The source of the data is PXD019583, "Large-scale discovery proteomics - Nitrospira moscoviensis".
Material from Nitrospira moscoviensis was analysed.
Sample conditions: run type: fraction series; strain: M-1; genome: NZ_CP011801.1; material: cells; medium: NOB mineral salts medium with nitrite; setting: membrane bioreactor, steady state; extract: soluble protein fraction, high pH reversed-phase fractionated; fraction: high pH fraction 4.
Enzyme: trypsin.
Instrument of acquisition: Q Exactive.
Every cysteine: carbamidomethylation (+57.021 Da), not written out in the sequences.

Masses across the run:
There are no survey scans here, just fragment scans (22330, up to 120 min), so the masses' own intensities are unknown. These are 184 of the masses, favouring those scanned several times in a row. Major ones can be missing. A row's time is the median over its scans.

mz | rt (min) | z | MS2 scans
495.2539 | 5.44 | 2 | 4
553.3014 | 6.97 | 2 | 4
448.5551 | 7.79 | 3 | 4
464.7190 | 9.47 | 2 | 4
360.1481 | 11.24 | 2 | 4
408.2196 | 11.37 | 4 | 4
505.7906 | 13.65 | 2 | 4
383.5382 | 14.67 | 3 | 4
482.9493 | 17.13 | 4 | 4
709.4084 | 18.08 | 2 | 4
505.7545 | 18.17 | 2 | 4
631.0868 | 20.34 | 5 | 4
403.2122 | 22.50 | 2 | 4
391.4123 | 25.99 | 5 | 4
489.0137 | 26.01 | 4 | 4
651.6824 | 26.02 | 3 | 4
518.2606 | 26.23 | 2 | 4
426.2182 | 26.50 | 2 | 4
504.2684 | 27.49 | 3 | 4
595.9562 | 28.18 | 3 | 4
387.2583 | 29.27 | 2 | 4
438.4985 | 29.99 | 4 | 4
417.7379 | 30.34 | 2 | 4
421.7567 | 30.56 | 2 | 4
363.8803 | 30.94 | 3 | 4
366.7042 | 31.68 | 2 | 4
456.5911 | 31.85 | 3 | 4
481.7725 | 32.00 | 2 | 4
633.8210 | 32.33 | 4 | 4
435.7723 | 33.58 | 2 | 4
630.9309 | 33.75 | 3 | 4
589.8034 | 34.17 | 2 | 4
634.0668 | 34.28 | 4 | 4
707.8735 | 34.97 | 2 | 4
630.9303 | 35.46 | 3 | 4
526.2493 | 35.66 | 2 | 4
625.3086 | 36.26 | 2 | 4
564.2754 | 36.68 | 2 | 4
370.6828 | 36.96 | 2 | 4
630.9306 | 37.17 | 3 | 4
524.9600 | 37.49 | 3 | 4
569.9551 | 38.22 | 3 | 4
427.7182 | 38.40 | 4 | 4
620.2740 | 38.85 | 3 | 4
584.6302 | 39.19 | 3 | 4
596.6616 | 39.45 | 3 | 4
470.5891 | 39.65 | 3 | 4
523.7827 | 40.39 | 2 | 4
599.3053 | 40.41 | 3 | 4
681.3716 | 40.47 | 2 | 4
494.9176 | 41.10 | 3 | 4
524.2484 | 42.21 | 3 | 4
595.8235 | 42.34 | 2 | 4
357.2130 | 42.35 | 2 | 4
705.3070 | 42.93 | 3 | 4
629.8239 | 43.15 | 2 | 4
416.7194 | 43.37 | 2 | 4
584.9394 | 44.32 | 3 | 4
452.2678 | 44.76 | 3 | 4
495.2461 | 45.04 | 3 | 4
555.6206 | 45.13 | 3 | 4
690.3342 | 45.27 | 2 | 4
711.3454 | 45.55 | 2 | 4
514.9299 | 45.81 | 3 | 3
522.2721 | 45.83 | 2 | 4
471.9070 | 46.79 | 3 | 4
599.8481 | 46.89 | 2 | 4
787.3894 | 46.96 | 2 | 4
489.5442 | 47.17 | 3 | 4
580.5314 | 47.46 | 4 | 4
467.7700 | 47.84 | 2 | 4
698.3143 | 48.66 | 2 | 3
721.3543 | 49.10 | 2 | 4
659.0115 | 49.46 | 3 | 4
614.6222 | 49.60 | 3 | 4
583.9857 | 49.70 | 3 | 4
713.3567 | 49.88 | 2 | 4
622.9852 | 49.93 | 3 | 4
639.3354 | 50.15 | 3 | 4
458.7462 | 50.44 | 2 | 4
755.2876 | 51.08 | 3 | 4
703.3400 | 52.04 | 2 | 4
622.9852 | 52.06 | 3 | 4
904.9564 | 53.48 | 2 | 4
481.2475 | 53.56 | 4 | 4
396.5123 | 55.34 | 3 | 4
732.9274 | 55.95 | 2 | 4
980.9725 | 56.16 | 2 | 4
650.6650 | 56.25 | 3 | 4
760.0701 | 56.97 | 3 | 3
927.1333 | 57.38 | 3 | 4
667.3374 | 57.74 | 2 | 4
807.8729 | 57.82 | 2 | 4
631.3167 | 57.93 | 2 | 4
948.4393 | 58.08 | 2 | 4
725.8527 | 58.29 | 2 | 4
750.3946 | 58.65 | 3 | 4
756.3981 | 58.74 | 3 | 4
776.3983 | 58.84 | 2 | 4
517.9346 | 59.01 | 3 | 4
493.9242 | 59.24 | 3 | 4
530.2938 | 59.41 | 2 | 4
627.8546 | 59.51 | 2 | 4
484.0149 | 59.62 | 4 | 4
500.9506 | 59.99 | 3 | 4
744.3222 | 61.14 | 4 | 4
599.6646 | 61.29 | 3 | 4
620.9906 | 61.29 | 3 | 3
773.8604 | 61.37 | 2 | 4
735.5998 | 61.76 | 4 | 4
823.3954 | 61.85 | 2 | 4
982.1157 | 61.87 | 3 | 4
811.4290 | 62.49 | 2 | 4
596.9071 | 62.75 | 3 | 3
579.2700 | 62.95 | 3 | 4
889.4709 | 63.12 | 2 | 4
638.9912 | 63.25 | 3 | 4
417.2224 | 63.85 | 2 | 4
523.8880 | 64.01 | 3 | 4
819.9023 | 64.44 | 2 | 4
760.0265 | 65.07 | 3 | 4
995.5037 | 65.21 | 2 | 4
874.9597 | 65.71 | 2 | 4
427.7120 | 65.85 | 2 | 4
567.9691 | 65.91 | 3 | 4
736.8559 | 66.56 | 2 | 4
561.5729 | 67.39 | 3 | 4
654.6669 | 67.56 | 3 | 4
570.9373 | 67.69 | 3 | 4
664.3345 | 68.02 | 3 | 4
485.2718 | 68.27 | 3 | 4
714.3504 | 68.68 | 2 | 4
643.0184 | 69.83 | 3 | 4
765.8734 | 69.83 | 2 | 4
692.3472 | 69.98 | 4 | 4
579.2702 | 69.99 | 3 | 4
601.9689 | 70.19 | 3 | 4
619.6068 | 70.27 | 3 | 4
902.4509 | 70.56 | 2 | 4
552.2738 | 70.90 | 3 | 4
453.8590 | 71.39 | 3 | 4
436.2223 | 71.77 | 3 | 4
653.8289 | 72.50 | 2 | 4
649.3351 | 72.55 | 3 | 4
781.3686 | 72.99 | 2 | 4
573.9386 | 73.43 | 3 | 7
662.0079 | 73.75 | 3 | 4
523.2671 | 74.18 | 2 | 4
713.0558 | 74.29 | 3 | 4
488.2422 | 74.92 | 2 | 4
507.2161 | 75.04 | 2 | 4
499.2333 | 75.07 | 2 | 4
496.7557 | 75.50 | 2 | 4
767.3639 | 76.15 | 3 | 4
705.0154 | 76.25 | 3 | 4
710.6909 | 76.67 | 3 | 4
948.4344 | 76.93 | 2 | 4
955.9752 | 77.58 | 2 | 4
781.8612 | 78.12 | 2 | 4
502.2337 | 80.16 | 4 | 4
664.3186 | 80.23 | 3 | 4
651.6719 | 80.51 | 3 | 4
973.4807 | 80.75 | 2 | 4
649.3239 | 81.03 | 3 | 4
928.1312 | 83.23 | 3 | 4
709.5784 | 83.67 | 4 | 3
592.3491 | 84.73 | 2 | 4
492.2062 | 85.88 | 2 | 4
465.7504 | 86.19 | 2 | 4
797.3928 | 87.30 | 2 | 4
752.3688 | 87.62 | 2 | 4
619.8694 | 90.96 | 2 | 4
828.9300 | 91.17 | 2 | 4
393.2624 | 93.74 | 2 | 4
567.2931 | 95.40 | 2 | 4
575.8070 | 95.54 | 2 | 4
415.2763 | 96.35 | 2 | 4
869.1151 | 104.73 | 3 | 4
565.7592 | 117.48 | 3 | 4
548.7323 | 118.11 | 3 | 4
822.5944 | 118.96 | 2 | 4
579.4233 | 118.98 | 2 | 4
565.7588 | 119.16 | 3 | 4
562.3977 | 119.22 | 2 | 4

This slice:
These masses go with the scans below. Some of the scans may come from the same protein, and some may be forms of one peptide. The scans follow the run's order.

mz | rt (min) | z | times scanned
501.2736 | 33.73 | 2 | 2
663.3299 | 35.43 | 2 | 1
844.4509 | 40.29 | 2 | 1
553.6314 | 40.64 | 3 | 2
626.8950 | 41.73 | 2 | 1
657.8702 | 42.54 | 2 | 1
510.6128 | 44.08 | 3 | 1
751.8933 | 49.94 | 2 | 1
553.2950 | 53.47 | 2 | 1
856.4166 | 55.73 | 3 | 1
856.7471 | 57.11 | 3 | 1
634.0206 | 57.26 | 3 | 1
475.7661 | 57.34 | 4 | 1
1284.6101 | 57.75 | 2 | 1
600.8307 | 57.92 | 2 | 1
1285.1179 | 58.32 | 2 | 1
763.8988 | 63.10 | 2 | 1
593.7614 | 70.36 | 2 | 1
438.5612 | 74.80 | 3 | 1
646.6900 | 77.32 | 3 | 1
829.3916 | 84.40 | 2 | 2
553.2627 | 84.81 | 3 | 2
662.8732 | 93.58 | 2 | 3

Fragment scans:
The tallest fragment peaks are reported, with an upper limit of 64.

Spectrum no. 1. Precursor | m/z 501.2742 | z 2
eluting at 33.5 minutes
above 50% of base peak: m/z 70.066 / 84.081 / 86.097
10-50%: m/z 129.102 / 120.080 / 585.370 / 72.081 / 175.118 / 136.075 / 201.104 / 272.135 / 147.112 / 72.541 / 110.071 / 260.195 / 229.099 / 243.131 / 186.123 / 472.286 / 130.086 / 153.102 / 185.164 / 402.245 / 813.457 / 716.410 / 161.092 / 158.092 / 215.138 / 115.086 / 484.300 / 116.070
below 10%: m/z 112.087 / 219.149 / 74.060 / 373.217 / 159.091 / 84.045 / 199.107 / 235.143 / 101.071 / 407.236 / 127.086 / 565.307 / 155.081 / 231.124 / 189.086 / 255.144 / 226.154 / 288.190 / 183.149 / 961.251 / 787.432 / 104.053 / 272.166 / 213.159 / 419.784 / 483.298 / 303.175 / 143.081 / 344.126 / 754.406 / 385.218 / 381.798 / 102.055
Ions assigned:
* 175.118 = y1
* 373.217 = y3
* 472.286 = y4
* 585.370 = y5
* 716.410 = y6
* 813.457 = y7
* 407.236 = y7++
* 189.086 = b2
* 158.092 = y1-NH3
* 255.144 = y2-NH3
* 161.092 = a2
* 70.066 = P immonium
* 72.081 = V immonium
* 74.060 = T immonium
* 86.097 = L/I immonium
* 104.053 = M immonium
* 112.087 = R-NH3 immonium
Hits:
  STPMLVTPR (0.99)

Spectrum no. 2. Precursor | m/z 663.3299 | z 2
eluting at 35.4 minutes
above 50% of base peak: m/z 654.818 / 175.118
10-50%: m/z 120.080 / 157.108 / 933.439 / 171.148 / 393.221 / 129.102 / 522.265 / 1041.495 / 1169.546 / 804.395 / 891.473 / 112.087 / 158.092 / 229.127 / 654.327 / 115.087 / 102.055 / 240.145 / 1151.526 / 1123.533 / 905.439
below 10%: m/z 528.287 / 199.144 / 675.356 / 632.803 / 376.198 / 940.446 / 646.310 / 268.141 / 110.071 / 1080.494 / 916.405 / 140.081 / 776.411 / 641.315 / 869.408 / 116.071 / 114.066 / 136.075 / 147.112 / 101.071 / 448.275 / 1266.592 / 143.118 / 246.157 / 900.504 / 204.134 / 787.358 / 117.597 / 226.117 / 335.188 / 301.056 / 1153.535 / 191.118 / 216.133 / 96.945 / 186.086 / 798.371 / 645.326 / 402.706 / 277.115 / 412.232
Ions assigned:
* 175.118 = y1
* 246.157 = y2
* 393.221 = y3
* 522.265 = y4
* 798.371 = y6
* 869.408 = y7
* 940.446 = y8
* 1041.495 = y9
* 1169.546 = y10
* 528.287 = b5
* 675.356 = b6
* 804.395 = b7
* 402.706 = b7++
* 933.439 = b8
* 1080.494 = b9
* 1151.526 = b10
* 157.108 = y1-H2O
* 158.092 = y1-NH3
* 229.127 = y2-NH3
* 376.198 = y3-NH3
* 268.141 = b2-NH3
* 787.358 = b7-NH3
* 916.405 = b8-NH3
* 905.439 = a8
* 654.327 = p-H2O++
* 654.818 = p-NH3++
* 277.115 = internal-FE
* 101.071 = Q immonium
* 102.055 = E immonium
* 112.087 = R-NH3 immonium
* 120.080 = F immonium
Hits:
  RQTAAFEEFAR (0.99)

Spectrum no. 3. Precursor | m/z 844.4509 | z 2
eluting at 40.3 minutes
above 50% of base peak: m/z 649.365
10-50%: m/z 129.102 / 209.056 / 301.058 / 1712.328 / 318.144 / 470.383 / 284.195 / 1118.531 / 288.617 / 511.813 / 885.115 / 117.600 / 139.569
Ions assigned:
* 649.365 = y6
* 284.195 = b3
* 129.102 = y1-H2O
* 318.144 = internal-PGY
Hits:
  GLIASTGPQVDPGYKGK (0.60)

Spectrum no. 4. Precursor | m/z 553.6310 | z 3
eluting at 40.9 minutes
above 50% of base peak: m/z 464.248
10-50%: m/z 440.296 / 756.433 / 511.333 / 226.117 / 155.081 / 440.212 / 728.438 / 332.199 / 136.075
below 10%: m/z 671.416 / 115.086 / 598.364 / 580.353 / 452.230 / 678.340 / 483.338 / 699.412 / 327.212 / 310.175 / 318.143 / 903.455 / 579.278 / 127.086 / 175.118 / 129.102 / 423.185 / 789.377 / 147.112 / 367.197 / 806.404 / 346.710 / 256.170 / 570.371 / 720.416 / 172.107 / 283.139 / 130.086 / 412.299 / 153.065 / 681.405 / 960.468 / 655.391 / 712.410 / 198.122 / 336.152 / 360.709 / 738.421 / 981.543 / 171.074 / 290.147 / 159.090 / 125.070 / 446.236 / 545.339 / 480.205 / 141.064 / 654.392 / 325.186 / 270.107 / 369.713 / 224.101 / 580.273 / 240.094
Ions assigned:
* 147.112 = y1
* 310.175 = y2
* 367.197 = y3
* 464.248 = y4
* 579.278 = y5
* 678.340 = y6
* 806.404 = y7
* 903.455 = y8
* 452.230 = y8++
* 960.468 = y9
* 327.212 = b3
* 440.296 = b4
* 511.333 = b5
* 256.170 = b5++
* 598.364 = b6
* 699.412 = b7
* 756.433 = b8
* 981.543 = b10
* 129.102 = y1-H2O
* 130.086 = y1-NH3
* 446.236 = y4-H2O
* 789.377 = y7-NH3
* 580.353 = b6-H2O
* 681.405 = b7-H2O
* 738.421 = b8-H2O
* 369.713 = b8-H2O++
* 412.299 = a4
* 483.338 = a5
* 570.371 = a6
* 671.416 = a7
* 728.438 = a8
* 127.086 = internal-GP-CO
* 155.081 = internal-GP
* 198.122 = internal-PQ-CO
* 226.117 = internal-PQ
* 270.107 = internal-DPG
* 283.139 = internal-GPQ
* 318.143 = internal-PGY
* 325.186 = internal-PQV
* 440.212 = internal-PQVD
* 136.075 = Y immonium
Hits:
  RGLIASTGPQVDPGYK (0.99)

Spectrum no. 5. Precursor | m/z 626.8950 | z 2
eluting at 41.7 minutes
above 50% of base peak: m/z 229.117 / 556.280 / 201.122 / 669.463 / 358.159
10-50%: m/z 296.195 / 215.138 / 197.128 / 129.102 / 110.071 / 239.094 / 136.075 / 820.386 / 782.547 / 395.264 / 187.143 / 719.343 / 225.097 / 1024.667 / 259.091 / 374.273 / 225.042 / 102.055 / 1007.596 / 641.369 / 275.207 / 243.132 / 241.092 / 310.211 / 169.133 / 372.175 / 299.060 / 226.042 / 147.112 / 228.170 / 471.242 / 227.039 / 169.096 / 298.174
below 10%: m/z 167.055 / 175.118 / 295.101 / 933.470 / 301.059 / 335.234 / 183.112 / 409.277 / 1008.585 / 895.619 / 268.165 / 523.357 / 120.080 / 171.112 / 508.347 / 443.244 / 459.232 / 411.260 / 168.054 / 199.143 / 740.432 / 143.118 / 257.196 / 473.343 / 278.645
Ions assigned:
* 147.112 = y1
* 275.207 = y2
* 374.273 = y3
* 473.343 = y4
* 669.463 = y6
* 335.234 = y6++
* 782.547 = y7
* 1024.667 = y9
* 229.117 = b2
* 358.159 = b3
* 471.242 = b4
* 129.102 = y1-H2O
* 257.196 = y2-H2O
* 201.122 = a2
* 296.195 = internal-PVV
* 310.211 = internal-LPV
* 372.175 = internal-EEI
* 395.264 = internal-PVVV
* 409.277 = internal-LPVV
* 523.357 = internal-PVVVK
* 102.055 = E immonium
Hits:
  VEEILPVVVKK (0.99)

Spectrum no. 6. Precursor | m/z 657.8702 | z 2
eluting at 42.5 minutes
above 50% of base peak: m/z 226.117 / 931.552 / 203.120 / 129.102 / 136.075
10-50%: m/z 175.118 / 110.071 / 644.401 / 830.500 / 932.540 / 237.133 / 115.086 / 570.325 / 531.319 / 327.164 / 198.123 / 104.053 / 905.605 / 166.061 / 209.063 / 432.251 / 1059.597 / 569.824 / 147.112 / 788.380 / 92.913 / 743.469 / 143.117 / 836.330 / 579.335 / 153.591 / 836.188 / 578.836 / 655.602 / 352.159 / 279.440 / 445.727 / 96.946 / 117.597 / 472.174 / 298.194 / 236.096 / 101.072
Ions assigned:
* 175.118 = y1
* 432.251 = y4
* 531.319 = y5
* 644.401 = y6
* 743.469 = y7
* 830.500 = y8
* 931.552 = y9
* 1059.597 = y10
* 578.836 = y11++
* 569.824 = y11-H2O++
* 570.325 = y11-NH3++
* 327.164 = internal-PQT
* 579.335 = y11++ iso1
Hits:
  SAPQTSVIVSAVR (0.99)

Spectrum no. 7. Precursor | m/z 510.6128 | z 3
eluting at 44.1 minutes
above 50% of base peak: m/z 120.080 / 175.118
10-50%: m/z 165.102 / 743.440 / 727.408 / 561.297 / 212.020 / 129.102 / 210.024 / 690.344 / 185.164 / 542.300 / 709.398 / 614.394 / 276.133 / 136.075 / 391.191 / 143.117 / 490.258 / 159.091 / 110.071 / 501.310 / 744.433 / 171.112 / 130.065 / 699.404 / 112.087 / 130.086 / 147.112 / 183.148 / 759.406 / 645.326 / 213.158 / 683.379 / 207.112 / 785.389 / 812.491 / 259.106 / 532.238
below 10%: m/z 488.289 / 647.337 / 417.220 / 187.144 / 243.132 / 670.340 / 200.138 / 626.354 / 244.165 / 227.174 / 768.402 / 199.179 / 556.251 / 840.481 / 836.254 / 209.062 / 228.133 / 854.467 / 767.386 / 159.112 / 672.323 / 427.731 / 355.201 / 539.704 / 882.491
Ions assigned:
* 175.118 = y1
* 391.191 = y3
* 490.258 = y4
* 561.297 = y5
* 690.344 = y6
* 626.354 = b6
* 727.408 = b7
* 840.481 = b8
* 672.323 = y6-H2O
* 709.398 = b7-H2O
* 355.201 = b7-H2O++
* 812.491 = a8
* 112.087 = R-NH3 immonium
Hits:
  RPISTATIEAVTDR (0.99)

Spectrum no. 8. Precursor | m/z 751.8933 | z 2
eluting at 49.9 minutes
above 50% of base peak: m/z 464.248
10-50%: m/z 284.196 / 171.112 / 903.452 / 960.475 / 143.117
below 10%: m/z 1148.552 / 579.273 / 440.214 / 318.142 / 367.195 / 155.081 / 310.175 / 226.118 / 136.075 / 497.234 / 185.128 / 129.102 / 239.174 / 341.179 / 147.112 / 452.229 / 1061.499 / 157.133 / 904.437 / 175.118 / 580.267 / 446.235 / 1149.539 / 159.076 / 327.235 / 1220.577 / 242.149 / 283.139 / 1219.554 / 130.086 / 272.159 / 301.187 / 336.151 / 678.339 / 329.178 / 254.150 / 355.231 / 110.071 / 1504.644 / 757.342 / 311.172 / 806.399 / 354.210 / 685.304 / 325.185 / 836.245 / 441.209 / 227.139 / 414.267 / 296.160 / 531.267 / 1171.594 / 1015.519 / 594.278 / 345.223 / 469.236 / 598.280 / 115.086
Compared with scan 4, this peptide measures about 156.10 Da lighter. Shared peaks include scan 4's y3, y4, y5, y6, y7, y8, y8++ and y9. Moved by the same mass: scan 4's b3 to 171.112 (b2 here), b4 to 284.196 (b3 here), b5 to 355.231 (b4 here).
Ions assigned:
* 147.112 = y1
* 310.175 = y2
* 367.195 = y3
* 464.248 = y4
* 579.273 = y5
* 678.339 = y6
* 806.399 = y7
* 903.452 = y8
* 452.229 = y8++
* 960.475 = y9
* 531.267 = y10++
* 1148.552 = y11
* 171.112 = b2
* 284.196 = b3
* 355.231 = b4
* 129.102 = y1-H2O
* 130.086 = y1-NH3
* 446.235 = y4-H2O
* 143.117 = a2
* 327.235 = a4
* 155.081 = internal-GP
* 157.133 = internal-IA-CO
* 159.076 = internal-AS
* 185.128 = internal-IA
* 226.118 = internal-PQ
* 254.150 = internal-IAS-H2O
* 272.159 = internal-IAS
* 283.139 = internal-GPQ
* 318.142 = internal-PGY
* 325.185 = internal-PQV
* 440.214 = internal-PQVD
* 136.075 = Y immonium
Hits:
  GLIASTGPQVDPGYK (0.99)

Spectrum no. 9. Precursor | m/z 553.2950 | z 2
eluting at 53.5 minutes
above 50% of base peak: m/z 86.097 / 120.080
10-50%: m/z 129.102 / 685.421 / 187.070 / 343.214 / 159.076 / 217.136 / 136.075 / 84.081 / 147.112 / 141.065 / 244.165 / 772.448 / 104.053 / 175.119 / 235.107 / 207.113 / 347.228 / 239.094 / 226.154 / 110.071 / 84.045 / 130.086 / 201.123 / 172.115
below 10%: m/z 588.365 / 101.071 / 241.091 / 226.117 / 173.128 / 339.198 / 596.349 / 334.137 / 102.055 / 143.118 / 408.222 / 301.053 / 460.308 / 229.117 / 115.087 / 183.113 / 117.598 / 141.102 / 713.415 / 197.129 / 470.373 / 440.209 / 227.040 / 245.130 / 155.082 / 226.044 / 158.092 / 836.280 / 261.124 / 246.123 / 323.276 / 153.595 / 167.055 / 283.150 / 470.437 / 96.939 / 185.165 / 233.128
Ions assigned:
* 147.112 = y1
* 347.228 = y3
* 460.308 = y4
* 588.365 = y6
* 685.421 = y7
* 343.214 = y7++
* 772.448 = y8
* 187.070 = b2
* 334.137 = b3
* 129.102 = y1-H2O
* 130.086 = y1-NH3
* 159.076 = a2
* 155.082 = internal-PG
* 173.128 = internal-LS-CO
* 183.113 = internal-LS-H2O
* 201.123 = internal-LS
* 207.113 = internal-FS-CO
* 226.117 = internal-PGA
* 235.107 = internal-FS
* 339.198 = internal-PGAL
* 84.045 = E-H2O immonium
* 84.081 = K-NH3 immonium
* 86.097 = L/I immonium
* 102.055 = E immonium
* 120.080 = F immonium
Hits:
  GEFSPGALSLK (0.99)

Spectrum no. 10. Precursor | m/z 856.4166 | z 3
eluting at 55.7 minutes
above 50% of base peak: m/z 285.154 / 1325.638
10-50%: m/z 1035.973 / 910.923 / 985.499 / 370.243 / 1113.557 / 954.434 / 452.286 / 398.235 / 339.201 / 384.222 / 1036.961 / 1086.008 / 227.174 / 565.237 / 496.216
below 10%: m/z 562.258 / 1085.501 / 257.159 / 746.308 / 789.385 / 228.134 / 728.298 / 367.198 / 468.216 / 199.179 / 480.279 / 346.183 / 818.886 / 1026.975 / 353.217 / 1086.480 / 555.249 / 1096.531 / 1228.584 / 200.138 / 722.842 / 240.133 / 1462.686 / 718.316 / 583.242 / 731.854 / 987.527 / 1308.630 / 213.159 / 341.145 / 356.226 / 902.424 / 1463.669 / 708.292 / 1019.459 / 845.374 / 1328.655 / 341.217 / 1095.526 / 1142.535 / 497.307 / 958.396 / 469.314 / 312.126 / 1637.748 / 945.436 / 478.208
Ions assigned:
* 346.183 = y3
* 562.258 = y5
* 789.385 = y7
* 985.499 = y9
* 1113.557 = y10
* 1228.584 = y11
* 1325.638 = y12
* 1462.686 = y13
* 731.854 = y13++
* 818.886 = y15++
* 910.923 = y17++
* 954.434 = y18++
* 1035.973 = y19++
* 1085.501 = y20++
* 285.154 = b3
* 398.235 = b4
* 497.307 = b5
* 1096.531 = y10-NH3
* 1308.630 = y12-NH3
* 722.842 = y13-H2O++
* 902.424 = y17-NH3++
* 945.436 = y18-H2O++
* 1026.975 = y19-H2O++
* 480.279 = b5-NH3
* 257.159 = a3
* 370.243 = a4
* 469.314 = a5
* 200.138 = internal-NL-CO
* 213.159 = internal-LV
* 228.134 = internal-NL
* 312.126 = internal-SSH
* 341.145 = internal-PDQ
* 384.222 = internal-GNLV
* 496.216 = internal-PSSSH
* 1086.008 = y20++ iso1
Hits:
  IGNLVYSPSSSHPDQPVNLSENGR (0.99)

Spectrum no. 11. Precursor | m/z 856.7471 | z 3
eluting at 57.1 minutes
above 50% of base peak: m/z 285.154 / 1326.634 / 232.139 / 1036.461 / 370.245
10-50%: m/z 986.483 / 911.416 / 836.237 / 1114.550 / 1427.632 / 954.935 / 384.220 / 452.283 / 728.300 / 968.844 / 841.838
Compared with scan 10, the neutral mass is about 0.99 Da heavier. Recurring here: that scan's b3. Shifted by that mass, divided by the ion's charge: that scan's y9 to 986.483, y10 to 1114.550, y17++ to 911.416, y18++ to 954.935, y19++ to 1036.461.
Ions assigned:
* 232.139 = y2
* 986.483 = y9
* 1114.550 = y10
* 911.416 = y17++
* 954.935 = y18++
* 1036.461 = y19++
* 285.154 = b3
* 384.220 = internal-GNLV
Hits:
  IGNLVYSPSSSHPDQPVNLSEN[+0.9840]GR (0.85)

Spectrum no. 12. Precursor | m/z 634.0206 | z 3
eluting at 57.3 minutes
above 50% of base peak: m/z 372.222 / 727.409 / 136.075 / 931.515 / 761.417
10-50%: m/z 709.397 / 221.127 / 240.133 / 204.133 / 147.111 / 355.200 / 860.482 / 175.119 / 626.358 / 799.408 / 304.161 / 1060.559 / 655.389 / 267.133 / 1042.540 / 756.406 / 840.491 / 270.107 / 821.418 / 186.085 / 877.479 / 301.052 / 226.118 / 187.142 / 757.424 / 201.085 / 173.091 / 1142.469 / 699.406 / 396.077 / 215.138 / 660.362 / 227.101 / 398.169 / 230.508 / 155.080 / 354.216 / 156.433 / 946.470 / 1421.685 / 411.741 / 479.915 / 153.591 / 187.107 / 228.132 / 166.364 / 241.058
Relative to scan 7, the neutral mass is about 370.22 Da heavier. The peaks in common include that scan's b6, b7 and b8. Moved by the same mass: that scan's y3 to 761.417 (y6 here), y4 to 860.482 (y7 here), y5 to 931.515 (y8 here), y6 to 1060.559 (y9 here).
Ions assigned:
* 147.111 = y1
* 660.362 = y5
* 761.417 = y6
* 860.482 = y7
* 931.515 = y8
* 1060.559 = y9
* 626.358 = b6
* 727.409 = b7
* 840.491 = b8
* 756.406 = b14++
* 877.479 = b16++
* 1042.540 = y9-H2O
* 175.119 = b3-H2O++
* 709.397 = b7-H2O
* 355.200 = b7-H2O++
* 411.741 = b8-H2O++
Hits:
  RPISTATIEAVTDRIEK (0.99)

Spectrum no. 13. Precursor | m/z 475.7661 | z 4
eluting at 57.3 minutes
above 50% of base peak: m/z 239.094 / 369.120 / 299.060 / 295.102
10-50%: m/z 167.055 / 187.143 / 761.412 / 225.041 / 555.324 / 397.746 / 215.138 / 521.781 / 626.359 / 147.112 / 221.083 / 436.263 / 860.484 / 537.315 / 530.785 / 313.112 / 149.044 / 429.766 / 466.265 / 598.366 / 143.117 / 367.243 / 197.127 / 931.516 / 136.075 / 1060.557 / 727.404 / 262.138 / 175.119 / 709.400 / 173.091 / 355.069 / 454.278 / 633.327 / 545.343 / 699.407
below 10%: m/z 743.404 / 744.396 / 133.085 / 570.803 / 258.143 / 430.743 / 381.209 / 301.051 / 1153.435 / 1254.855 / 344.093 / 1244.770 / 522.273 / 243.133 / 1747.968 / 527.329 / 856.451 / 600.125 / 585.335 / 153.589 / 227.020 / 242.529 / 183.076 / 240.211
The same neutral mass as scan 12, in a different charge state and at about the same time. Recurring here: scan 12's b6, b7, y1, y6, y7, y8 and y9.
Ions assigned:
* 147.112 = y1
* 545.343 = y4
* 761.412 = y6
* 381.209 = y6++
* 860.484 = y7
* 430.743 = y7++
* 931.516 = y8
* 466.265 = y8++
* 1060.557 = y9
* 530.785 = y9++
* 367.243 = b3
* 454.278 = b4
* 555.324 = b5
* 626.359 = b6
* 727.404 = b7
* 258.143 = y2-H2O
* 527.329 = y4-H2O
* 743.404 = y6-H2O
* 521.781 = y9-H2O++
* 522.273 = y9-NH3++
* 175.119 = b3-H2O++
* 436.263 = b4-H2O
* 537.315 = b5-H2O
* 709.400 = b7-H2O
* 598.366 = a6
* 699.407 = a7
Hits:
  RPISTATIEAVTDRIEK (0.99)

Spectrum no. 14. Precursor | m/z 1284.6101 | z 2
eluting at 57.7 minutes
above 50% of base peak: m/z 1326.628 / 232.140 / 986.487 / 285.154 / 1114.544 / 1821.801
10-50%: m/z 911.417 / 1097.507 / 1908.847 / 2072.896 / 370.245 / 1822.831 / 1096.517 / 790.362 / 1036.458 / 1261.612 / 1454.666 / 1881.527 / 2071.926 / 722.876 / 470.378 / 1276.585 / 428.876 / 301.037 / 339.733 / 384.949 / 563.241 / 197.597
Same neutral mass as scan 11, in a different charge state. The peaks in common include scan 11's b3, y2, y9, y10, y17++ and y19++.
Ions assigned:
* 232.140 = y2
* 563.241 = y5
* 790.362 = y7
* 986.487 = y9
* 1114.544 = y10
* 1326.628 = y12
* 1821.801 = y17
* 911.417 = y17++
* 1908.847 = y18
* 2071.926 = y19
* 1036.458 = y19++
* 285.154 = b3
* 1454.666 = b14
* 1096.517 = y10-H2O
* 1097.507 = y10-NH3
Hits:
  IGNLVYSPSSSHPDQPVNLSEN[+0.9840]GR (0.90)

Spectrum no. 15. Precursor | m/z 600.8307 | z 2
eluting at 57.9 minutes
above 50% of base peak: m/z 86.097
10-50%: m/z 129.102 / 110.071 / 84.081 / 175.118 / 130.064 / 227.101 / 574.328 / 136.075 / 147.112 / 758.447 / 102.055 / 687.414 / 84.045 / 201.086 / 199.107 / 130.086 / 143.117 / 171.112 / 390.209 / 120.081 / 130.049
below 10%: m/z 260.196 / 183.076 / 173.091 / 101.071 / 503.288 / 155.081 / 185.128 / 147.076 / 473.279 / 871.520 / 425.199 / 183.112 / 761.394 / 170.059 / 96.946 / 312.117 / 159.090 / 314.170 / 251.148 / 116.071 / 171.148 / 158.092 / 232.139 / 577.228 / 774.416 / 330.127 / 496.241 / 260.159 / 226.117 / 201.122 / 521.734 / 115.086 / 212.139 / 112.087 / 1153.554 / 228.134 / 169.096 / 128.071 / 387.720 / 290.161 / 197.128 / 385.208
Ions assigned:
* 175.118 = y1
* 390.209 = y4
* 503.288 = y5
* 574.328 = y6
* 687.414 = y7
* 758.447 = y8
* 871.520 = y9
* 201.086 = b2
* 330.127 = b3
* 158.092 = y1-NH3
* 183.076 = b2-H2O
* 312.117 = b3-H2O
* 425.199 = b4-H2O
* 496.241 = b5-H2O
* 102.055 = a1
* 173.091 = a2
* 314.170 = internal-AEL
* 385.208 = internal-AELA
* 84.045 = E-H2O immonium
* 86.097 = L/I immonium
* 112.087 = R-NH3 immonium
Hits:
  EAELALALAGSR (0.99)

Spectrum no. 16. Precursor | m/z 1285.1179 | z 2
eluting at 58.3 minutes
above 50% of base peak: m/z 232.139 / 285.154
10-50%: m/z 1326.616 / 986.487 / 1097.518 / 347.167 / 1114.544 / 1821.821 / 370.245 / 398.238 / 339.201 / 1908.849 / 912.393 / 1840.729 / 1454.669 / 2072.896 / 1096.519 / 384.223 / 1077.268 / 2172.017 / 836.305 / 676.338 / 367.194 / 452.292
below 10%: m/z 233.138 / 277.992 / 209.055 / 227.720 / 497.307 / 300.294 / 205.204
Ions assigned:
* 232.139 = y2
* 347.167 = y3
* 986.487 = y9
* 1114.544 = y10
* 1326.616 = y12
* 1821.821 = y17
* 1908.849 = y18
* 285.154 = b3
* 398.238 = b4
* 497.307 = b5
* 1454.669 = b14
* 1096.519 = y10-H2O
* 1097.518 = y10-NH3
* 370.245 = a4
* 384.223 = internal-GNLV
Hits:
  IGNLVYSPSSSHPDQPVNLSEN[+0.9840]GR at M+1 (0.85)

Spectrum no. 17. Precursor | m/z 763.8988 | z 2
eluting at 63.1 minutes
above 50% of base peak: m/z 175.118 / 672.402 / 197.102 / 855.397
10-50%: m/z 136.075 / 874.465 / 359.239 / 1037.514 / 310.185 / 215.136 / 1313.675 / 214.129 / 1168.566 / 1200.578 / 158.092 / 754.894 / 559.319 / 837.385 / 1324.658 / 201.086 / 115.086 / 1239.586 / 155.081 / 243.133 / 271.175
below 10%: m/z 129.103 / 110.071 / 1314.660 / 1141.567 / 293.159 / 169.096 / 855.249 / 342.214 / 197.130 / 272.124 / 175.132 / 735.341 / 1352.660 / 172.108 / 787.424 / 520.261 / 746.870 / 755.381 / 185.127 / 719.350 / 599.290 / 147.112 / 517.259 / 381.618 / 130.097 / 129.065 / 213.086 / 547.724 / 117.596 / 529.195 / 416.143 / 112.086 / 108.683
Ions assigned:
* 175.118 = y1
* 359.239 = y3
* 559.319 = y5
* 672.402 = y6
* 787.424 = y7
* 874.465 = y8
* 1037.514 = y9
* 1200.578 = y10
* 1313.675 = y11
* 214.129 = b2
* 855.397 = b7
* 520.261 = b9++
* 1168.566 = b10
* 1239.586 = b11
* 1352.660 = b12
* 158.092 = y1-NH3
* 271.175 = y2-NH3
* 342.214 = y3-NH3
* 197.102 = b2-NH3
* 310.185 = b3-NH3
* 837.385 = b7-H2O
* 754.894 = p-H2O++
* 755.381 = p-NH3++
* 185.127 = internal-IA
* 201.086 = internal-AE
* 272.124 = internal-AEA
* 529.195 = internal-YYSD
* 112.086 = R-NH3 immonium
* 136.075 = Y immonium
Hits:
  GRLYYSDIAEALR (0.99)

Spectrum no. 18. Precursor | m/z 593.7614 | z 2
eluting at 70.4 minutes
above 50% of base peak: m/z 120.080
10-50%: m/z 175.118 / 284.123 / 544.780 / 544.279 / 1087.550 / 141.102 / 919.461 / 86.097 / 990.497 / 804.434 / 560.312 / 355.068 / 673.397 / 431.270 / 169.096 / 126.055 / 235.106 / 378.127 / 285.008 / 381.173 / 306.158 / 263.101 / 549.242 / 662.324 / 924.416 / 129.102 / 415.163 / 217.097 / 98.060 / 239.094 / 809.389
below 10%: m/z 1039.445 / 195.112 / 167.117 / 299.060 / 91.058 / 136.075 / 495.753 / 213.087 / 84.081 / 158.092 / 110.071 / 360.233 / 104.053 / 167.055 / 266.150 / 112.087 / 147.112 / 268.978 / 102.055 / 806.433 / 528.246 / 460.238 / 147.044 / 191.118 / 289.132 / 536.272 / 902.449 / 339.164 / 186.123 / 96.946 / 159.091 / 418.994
Ions assigned:
* 175.118 = y1
* 306.158 = y2
* 549.242 = y4
* 662.324 = y5
* 809.389 = y6
* 924.416 = y7
* 1039.445 = y8
* 263.101 = b2
* 378.127 = b3
* 158.092 = y1-NH3
* 289.132 = y2-NH3
* 235.106 = a2
* 86.097 = L/I immonium
* 102.055 = E immonium
* 104.053 = M immonium
* 112.087 = R-NH3 immonium
* 120.080 = F immonium
Hits:
  FDDFLNEMR (0.99)

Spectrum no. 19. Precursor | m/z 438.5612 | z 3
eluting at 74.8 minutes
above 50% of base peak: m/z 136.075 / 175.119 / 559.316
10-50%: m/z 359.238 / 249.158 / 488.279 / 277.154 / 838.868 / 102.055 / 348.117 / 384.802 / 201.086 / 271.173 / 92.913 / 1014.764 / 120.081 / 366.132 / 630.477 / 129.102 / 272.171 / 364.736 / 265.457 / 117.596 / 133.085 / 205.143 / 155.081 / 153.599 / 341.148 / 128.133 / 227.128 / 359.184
Relative to scan 17, the neutral mass is about 213.12 Da lighter. Recurring here: that scan's y1, y3 and y5.
Ions assigned:
* 175.119 = y1
* 359.238 = y3
* 488.279 = y4
* 559.316 = y5
* 277.154 = b2
* 271.173 = y2-NH3
* 249.158 = a2
* 201.086 = internal-AE
* 102.055 = E immonium
* 136.075 = Y immonium
Hits:
  LYYSDIAEALR (0.99)

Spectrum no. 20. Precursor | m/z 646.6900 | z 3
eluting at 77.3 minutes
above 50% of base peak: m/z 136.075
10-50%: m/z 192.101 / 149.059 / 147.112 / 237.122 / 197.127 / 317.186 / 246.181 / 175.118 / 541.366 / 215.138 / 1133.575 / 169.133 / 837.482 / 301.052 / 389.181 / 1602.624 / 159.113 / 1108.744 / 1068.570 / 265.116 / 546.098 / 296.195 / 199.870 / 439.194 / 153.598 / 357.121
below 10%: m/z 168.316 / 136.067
Ions assigned:
* 147.112 = y1
* 246.181 = y2
* 541.366 = y5
* 837.482 = y14++
* 265.116 = b2
* 237.122 = a2
* 296.195 = internal-PVV
* 136.075 = Y immonium
Hits:
  YTTYERVEEILPVVVK (0.85)

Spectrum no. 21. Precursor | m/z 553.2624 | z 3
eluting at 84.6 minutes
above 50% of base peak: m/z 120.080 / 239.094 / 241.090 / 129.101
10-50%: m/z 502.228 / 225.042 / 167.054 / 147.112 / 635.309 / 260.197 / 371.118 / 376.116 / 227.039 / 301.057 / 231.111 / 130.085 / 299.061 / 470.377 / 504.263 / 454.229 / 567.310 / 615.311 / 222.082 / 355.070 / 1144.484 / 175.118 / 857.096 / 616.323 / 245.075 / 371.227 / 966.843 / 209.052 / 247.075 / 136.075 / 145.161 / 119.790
Ions assigned:
* 147.112 = y1
* 260.197 = y2
* 504.263 = y4
* 635.309 = y5
* 129.101 = y1-H2O
* 130.085 = y1-NH3
* 371.227 = y3-H2O
* 502.228 = b4-H2O
* 615.311 = b5-H2O
* 376.116 = internal-MDE
* 120.080 = F immonium
Hits:
  EFKDIDQFMDELK (0.90)

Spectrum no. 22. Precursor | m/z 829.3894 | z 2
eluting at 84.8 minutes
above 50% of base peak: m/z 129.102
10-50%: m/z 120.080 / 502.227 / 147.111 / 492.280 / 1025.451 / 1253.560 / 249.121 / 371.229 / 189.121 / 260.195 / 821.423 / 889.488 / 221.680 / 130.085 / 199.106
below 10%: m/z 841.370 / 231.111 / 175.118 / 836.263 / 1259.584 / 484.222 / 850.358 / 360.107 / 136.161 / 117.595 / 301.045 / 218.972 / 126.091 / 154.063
Ions assigned:
* 147.111 = y1
* 260.195 = y2
* 1025.451 = y8
* 1253.560 = y10
* 129.102 = y1-H2O
* 130.085 = y1-NH3
* 371.229 = y3-H2O
* 502.227 = b4-H2O
* 249.121 = a2
* 120.080 = F immonium
Hits:
  EFKDIDQFMDELK (0.90)

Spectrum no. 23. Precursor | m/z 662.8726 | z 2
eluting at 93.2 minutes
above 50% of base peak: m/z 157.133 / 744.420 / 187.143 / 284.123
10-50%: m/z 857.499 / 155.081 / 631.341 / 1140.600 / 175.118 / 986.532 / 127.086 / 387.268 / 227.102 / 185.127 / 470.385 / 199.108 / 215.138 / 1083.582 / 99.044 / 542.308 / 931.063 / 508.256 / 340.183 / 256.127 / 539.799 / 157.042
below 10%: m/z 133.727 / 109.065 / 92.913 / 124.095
Ions assigned:
* 175.118 = y1
* 387.268 = y3
* 631.341 = y5
* 744.420 = y6
* 857.499 = y7
* 986.532 = y8
* 1083.582 = y9
* 542.308 = y9++
* 1140.600 = y10
* 185.127 = b2
* 157.133 = a2
* 127.086 = internal-GP-CO
* 155.081 = internal-GP
* 199.108 = internal-PE-CO
* 227.102 = internal-PE
* 284.123 = internal-GPE
* 340.183 = internal-PEI
Hits:
  AIGPEILEDLVR (0.99)

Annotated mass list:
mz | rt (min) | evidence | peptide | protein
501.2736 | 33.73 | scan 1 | STPMLVTPR | Putative Glycosyl transferase, group 1 (A0A0K2GG01)
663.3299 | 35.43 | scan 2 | RQTAAFEEFAR | Putative dCTP deaminase (A0A0K2GHR9)
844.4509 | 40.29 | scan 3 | GLIASTGPQVDPGYKGK (uncertain) | Putative dCTP deaminase (A0A0K2GHR9), if the peptide is right
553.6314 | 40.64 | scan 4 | RGLIASTGPQVDPGYK | Putative dCTP deaminase (A0A0K2GHR9)
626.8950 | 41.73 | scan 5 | VEEILPVVVKK | nrdR
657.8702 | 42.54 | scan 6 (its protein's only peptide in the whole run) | SAPQTSVIVSAVR | atoB (rests on one peptide)
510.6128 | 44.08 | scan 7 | RPISTATIEAVTDR | nrdR
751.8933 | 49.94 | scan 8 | GLIASTGPQVDPGYK | Putative dCTP deaminase (A0A0K2GHR9)
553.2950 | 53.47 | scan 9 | GEFSPGALSLK | Putative Glycosyl transferase, group 1 (A0A0K2GG01)
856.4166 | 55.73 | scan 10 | IGNLVYSPSSSHPDQPVNLSENGR | Putative dCTP deaminase (A0A0K2GHR9)
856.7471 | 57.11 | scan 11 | IGNLVYSPSSSHPDQPVNLSEN[+0.9840]GR | Putative dCTP deaminase (A0A0K2GHR9)
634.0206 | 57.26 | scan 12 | RPISTATIEAVTDRIEK | nrdR
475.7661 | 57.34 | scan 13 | RPISTATIEAVTDRIEK | nrdR
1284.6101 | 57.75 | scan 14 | IGNLVYSPSSSHPDQPVNLSEN[+0.9840]GR | Putative dCTP deaminase (A0A0K2GHR9)
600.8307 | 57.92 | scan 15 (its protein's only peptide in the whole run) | EAELALALAGSR | Uncharacterized protein (A0A0K2GH24) (rests on one peptide)
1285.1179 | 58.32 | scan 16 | IGNLVYSPSSSHPDQPVNLSEN[+0.9840]GR at M+1 | Putative dCTP deaminase (A0A0K2GHR9)
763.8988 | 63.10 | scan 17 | GRLYYSDIAEALR | Putative dCTP deaminase (A0A0K2GHR9)
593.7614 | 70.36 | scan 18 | FDDFLNEMR | Putative dCTP deaminase (A0A0K2GHR9)
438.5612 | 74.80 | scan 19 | LYYSDIAEALR | Putative dCTP deaminase (A0A0K2GHR9)
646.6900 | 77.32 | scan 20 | YTTYERVEEILPVVVK | nrdR
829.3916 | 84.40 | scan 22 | EFKDIDQFMDELK | nrdR
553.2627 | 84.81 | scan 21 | EFKDIDQFMDELK | nrdR
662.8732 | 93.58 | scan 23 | AIGPEILEDLVR | Putative dCTP deaminase (A0A0K2GHR9)

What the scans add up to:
- Scans 1 and 9: 2 peptides of Putative Glycosyl transferase, group 1 (NITMOv2_3491, A0A0K2GG01). These scans cover residues 116-135 of its 394 residues.
- Scans 2, 4, 8, 10, 11, 14, 16, 17, 18, 19 and 23: 8 peptides of Putative dCTP deaminase (NITMOv2_3786, A0A0K2GHR9). These scans cover residues 36-59, 96-111, 159-170, 200-219 and 252-264 of its 304 residues. Scan 3 may belong here too.
- Scans 5, 7, 12, 13, 20, 21 and 22: 5 peptides of Transcriptional repressor NrdR (nrdR, A0A0K2G6T1). These scans cover residues 38-54, 77-93 and 133-145 of its 154 residues.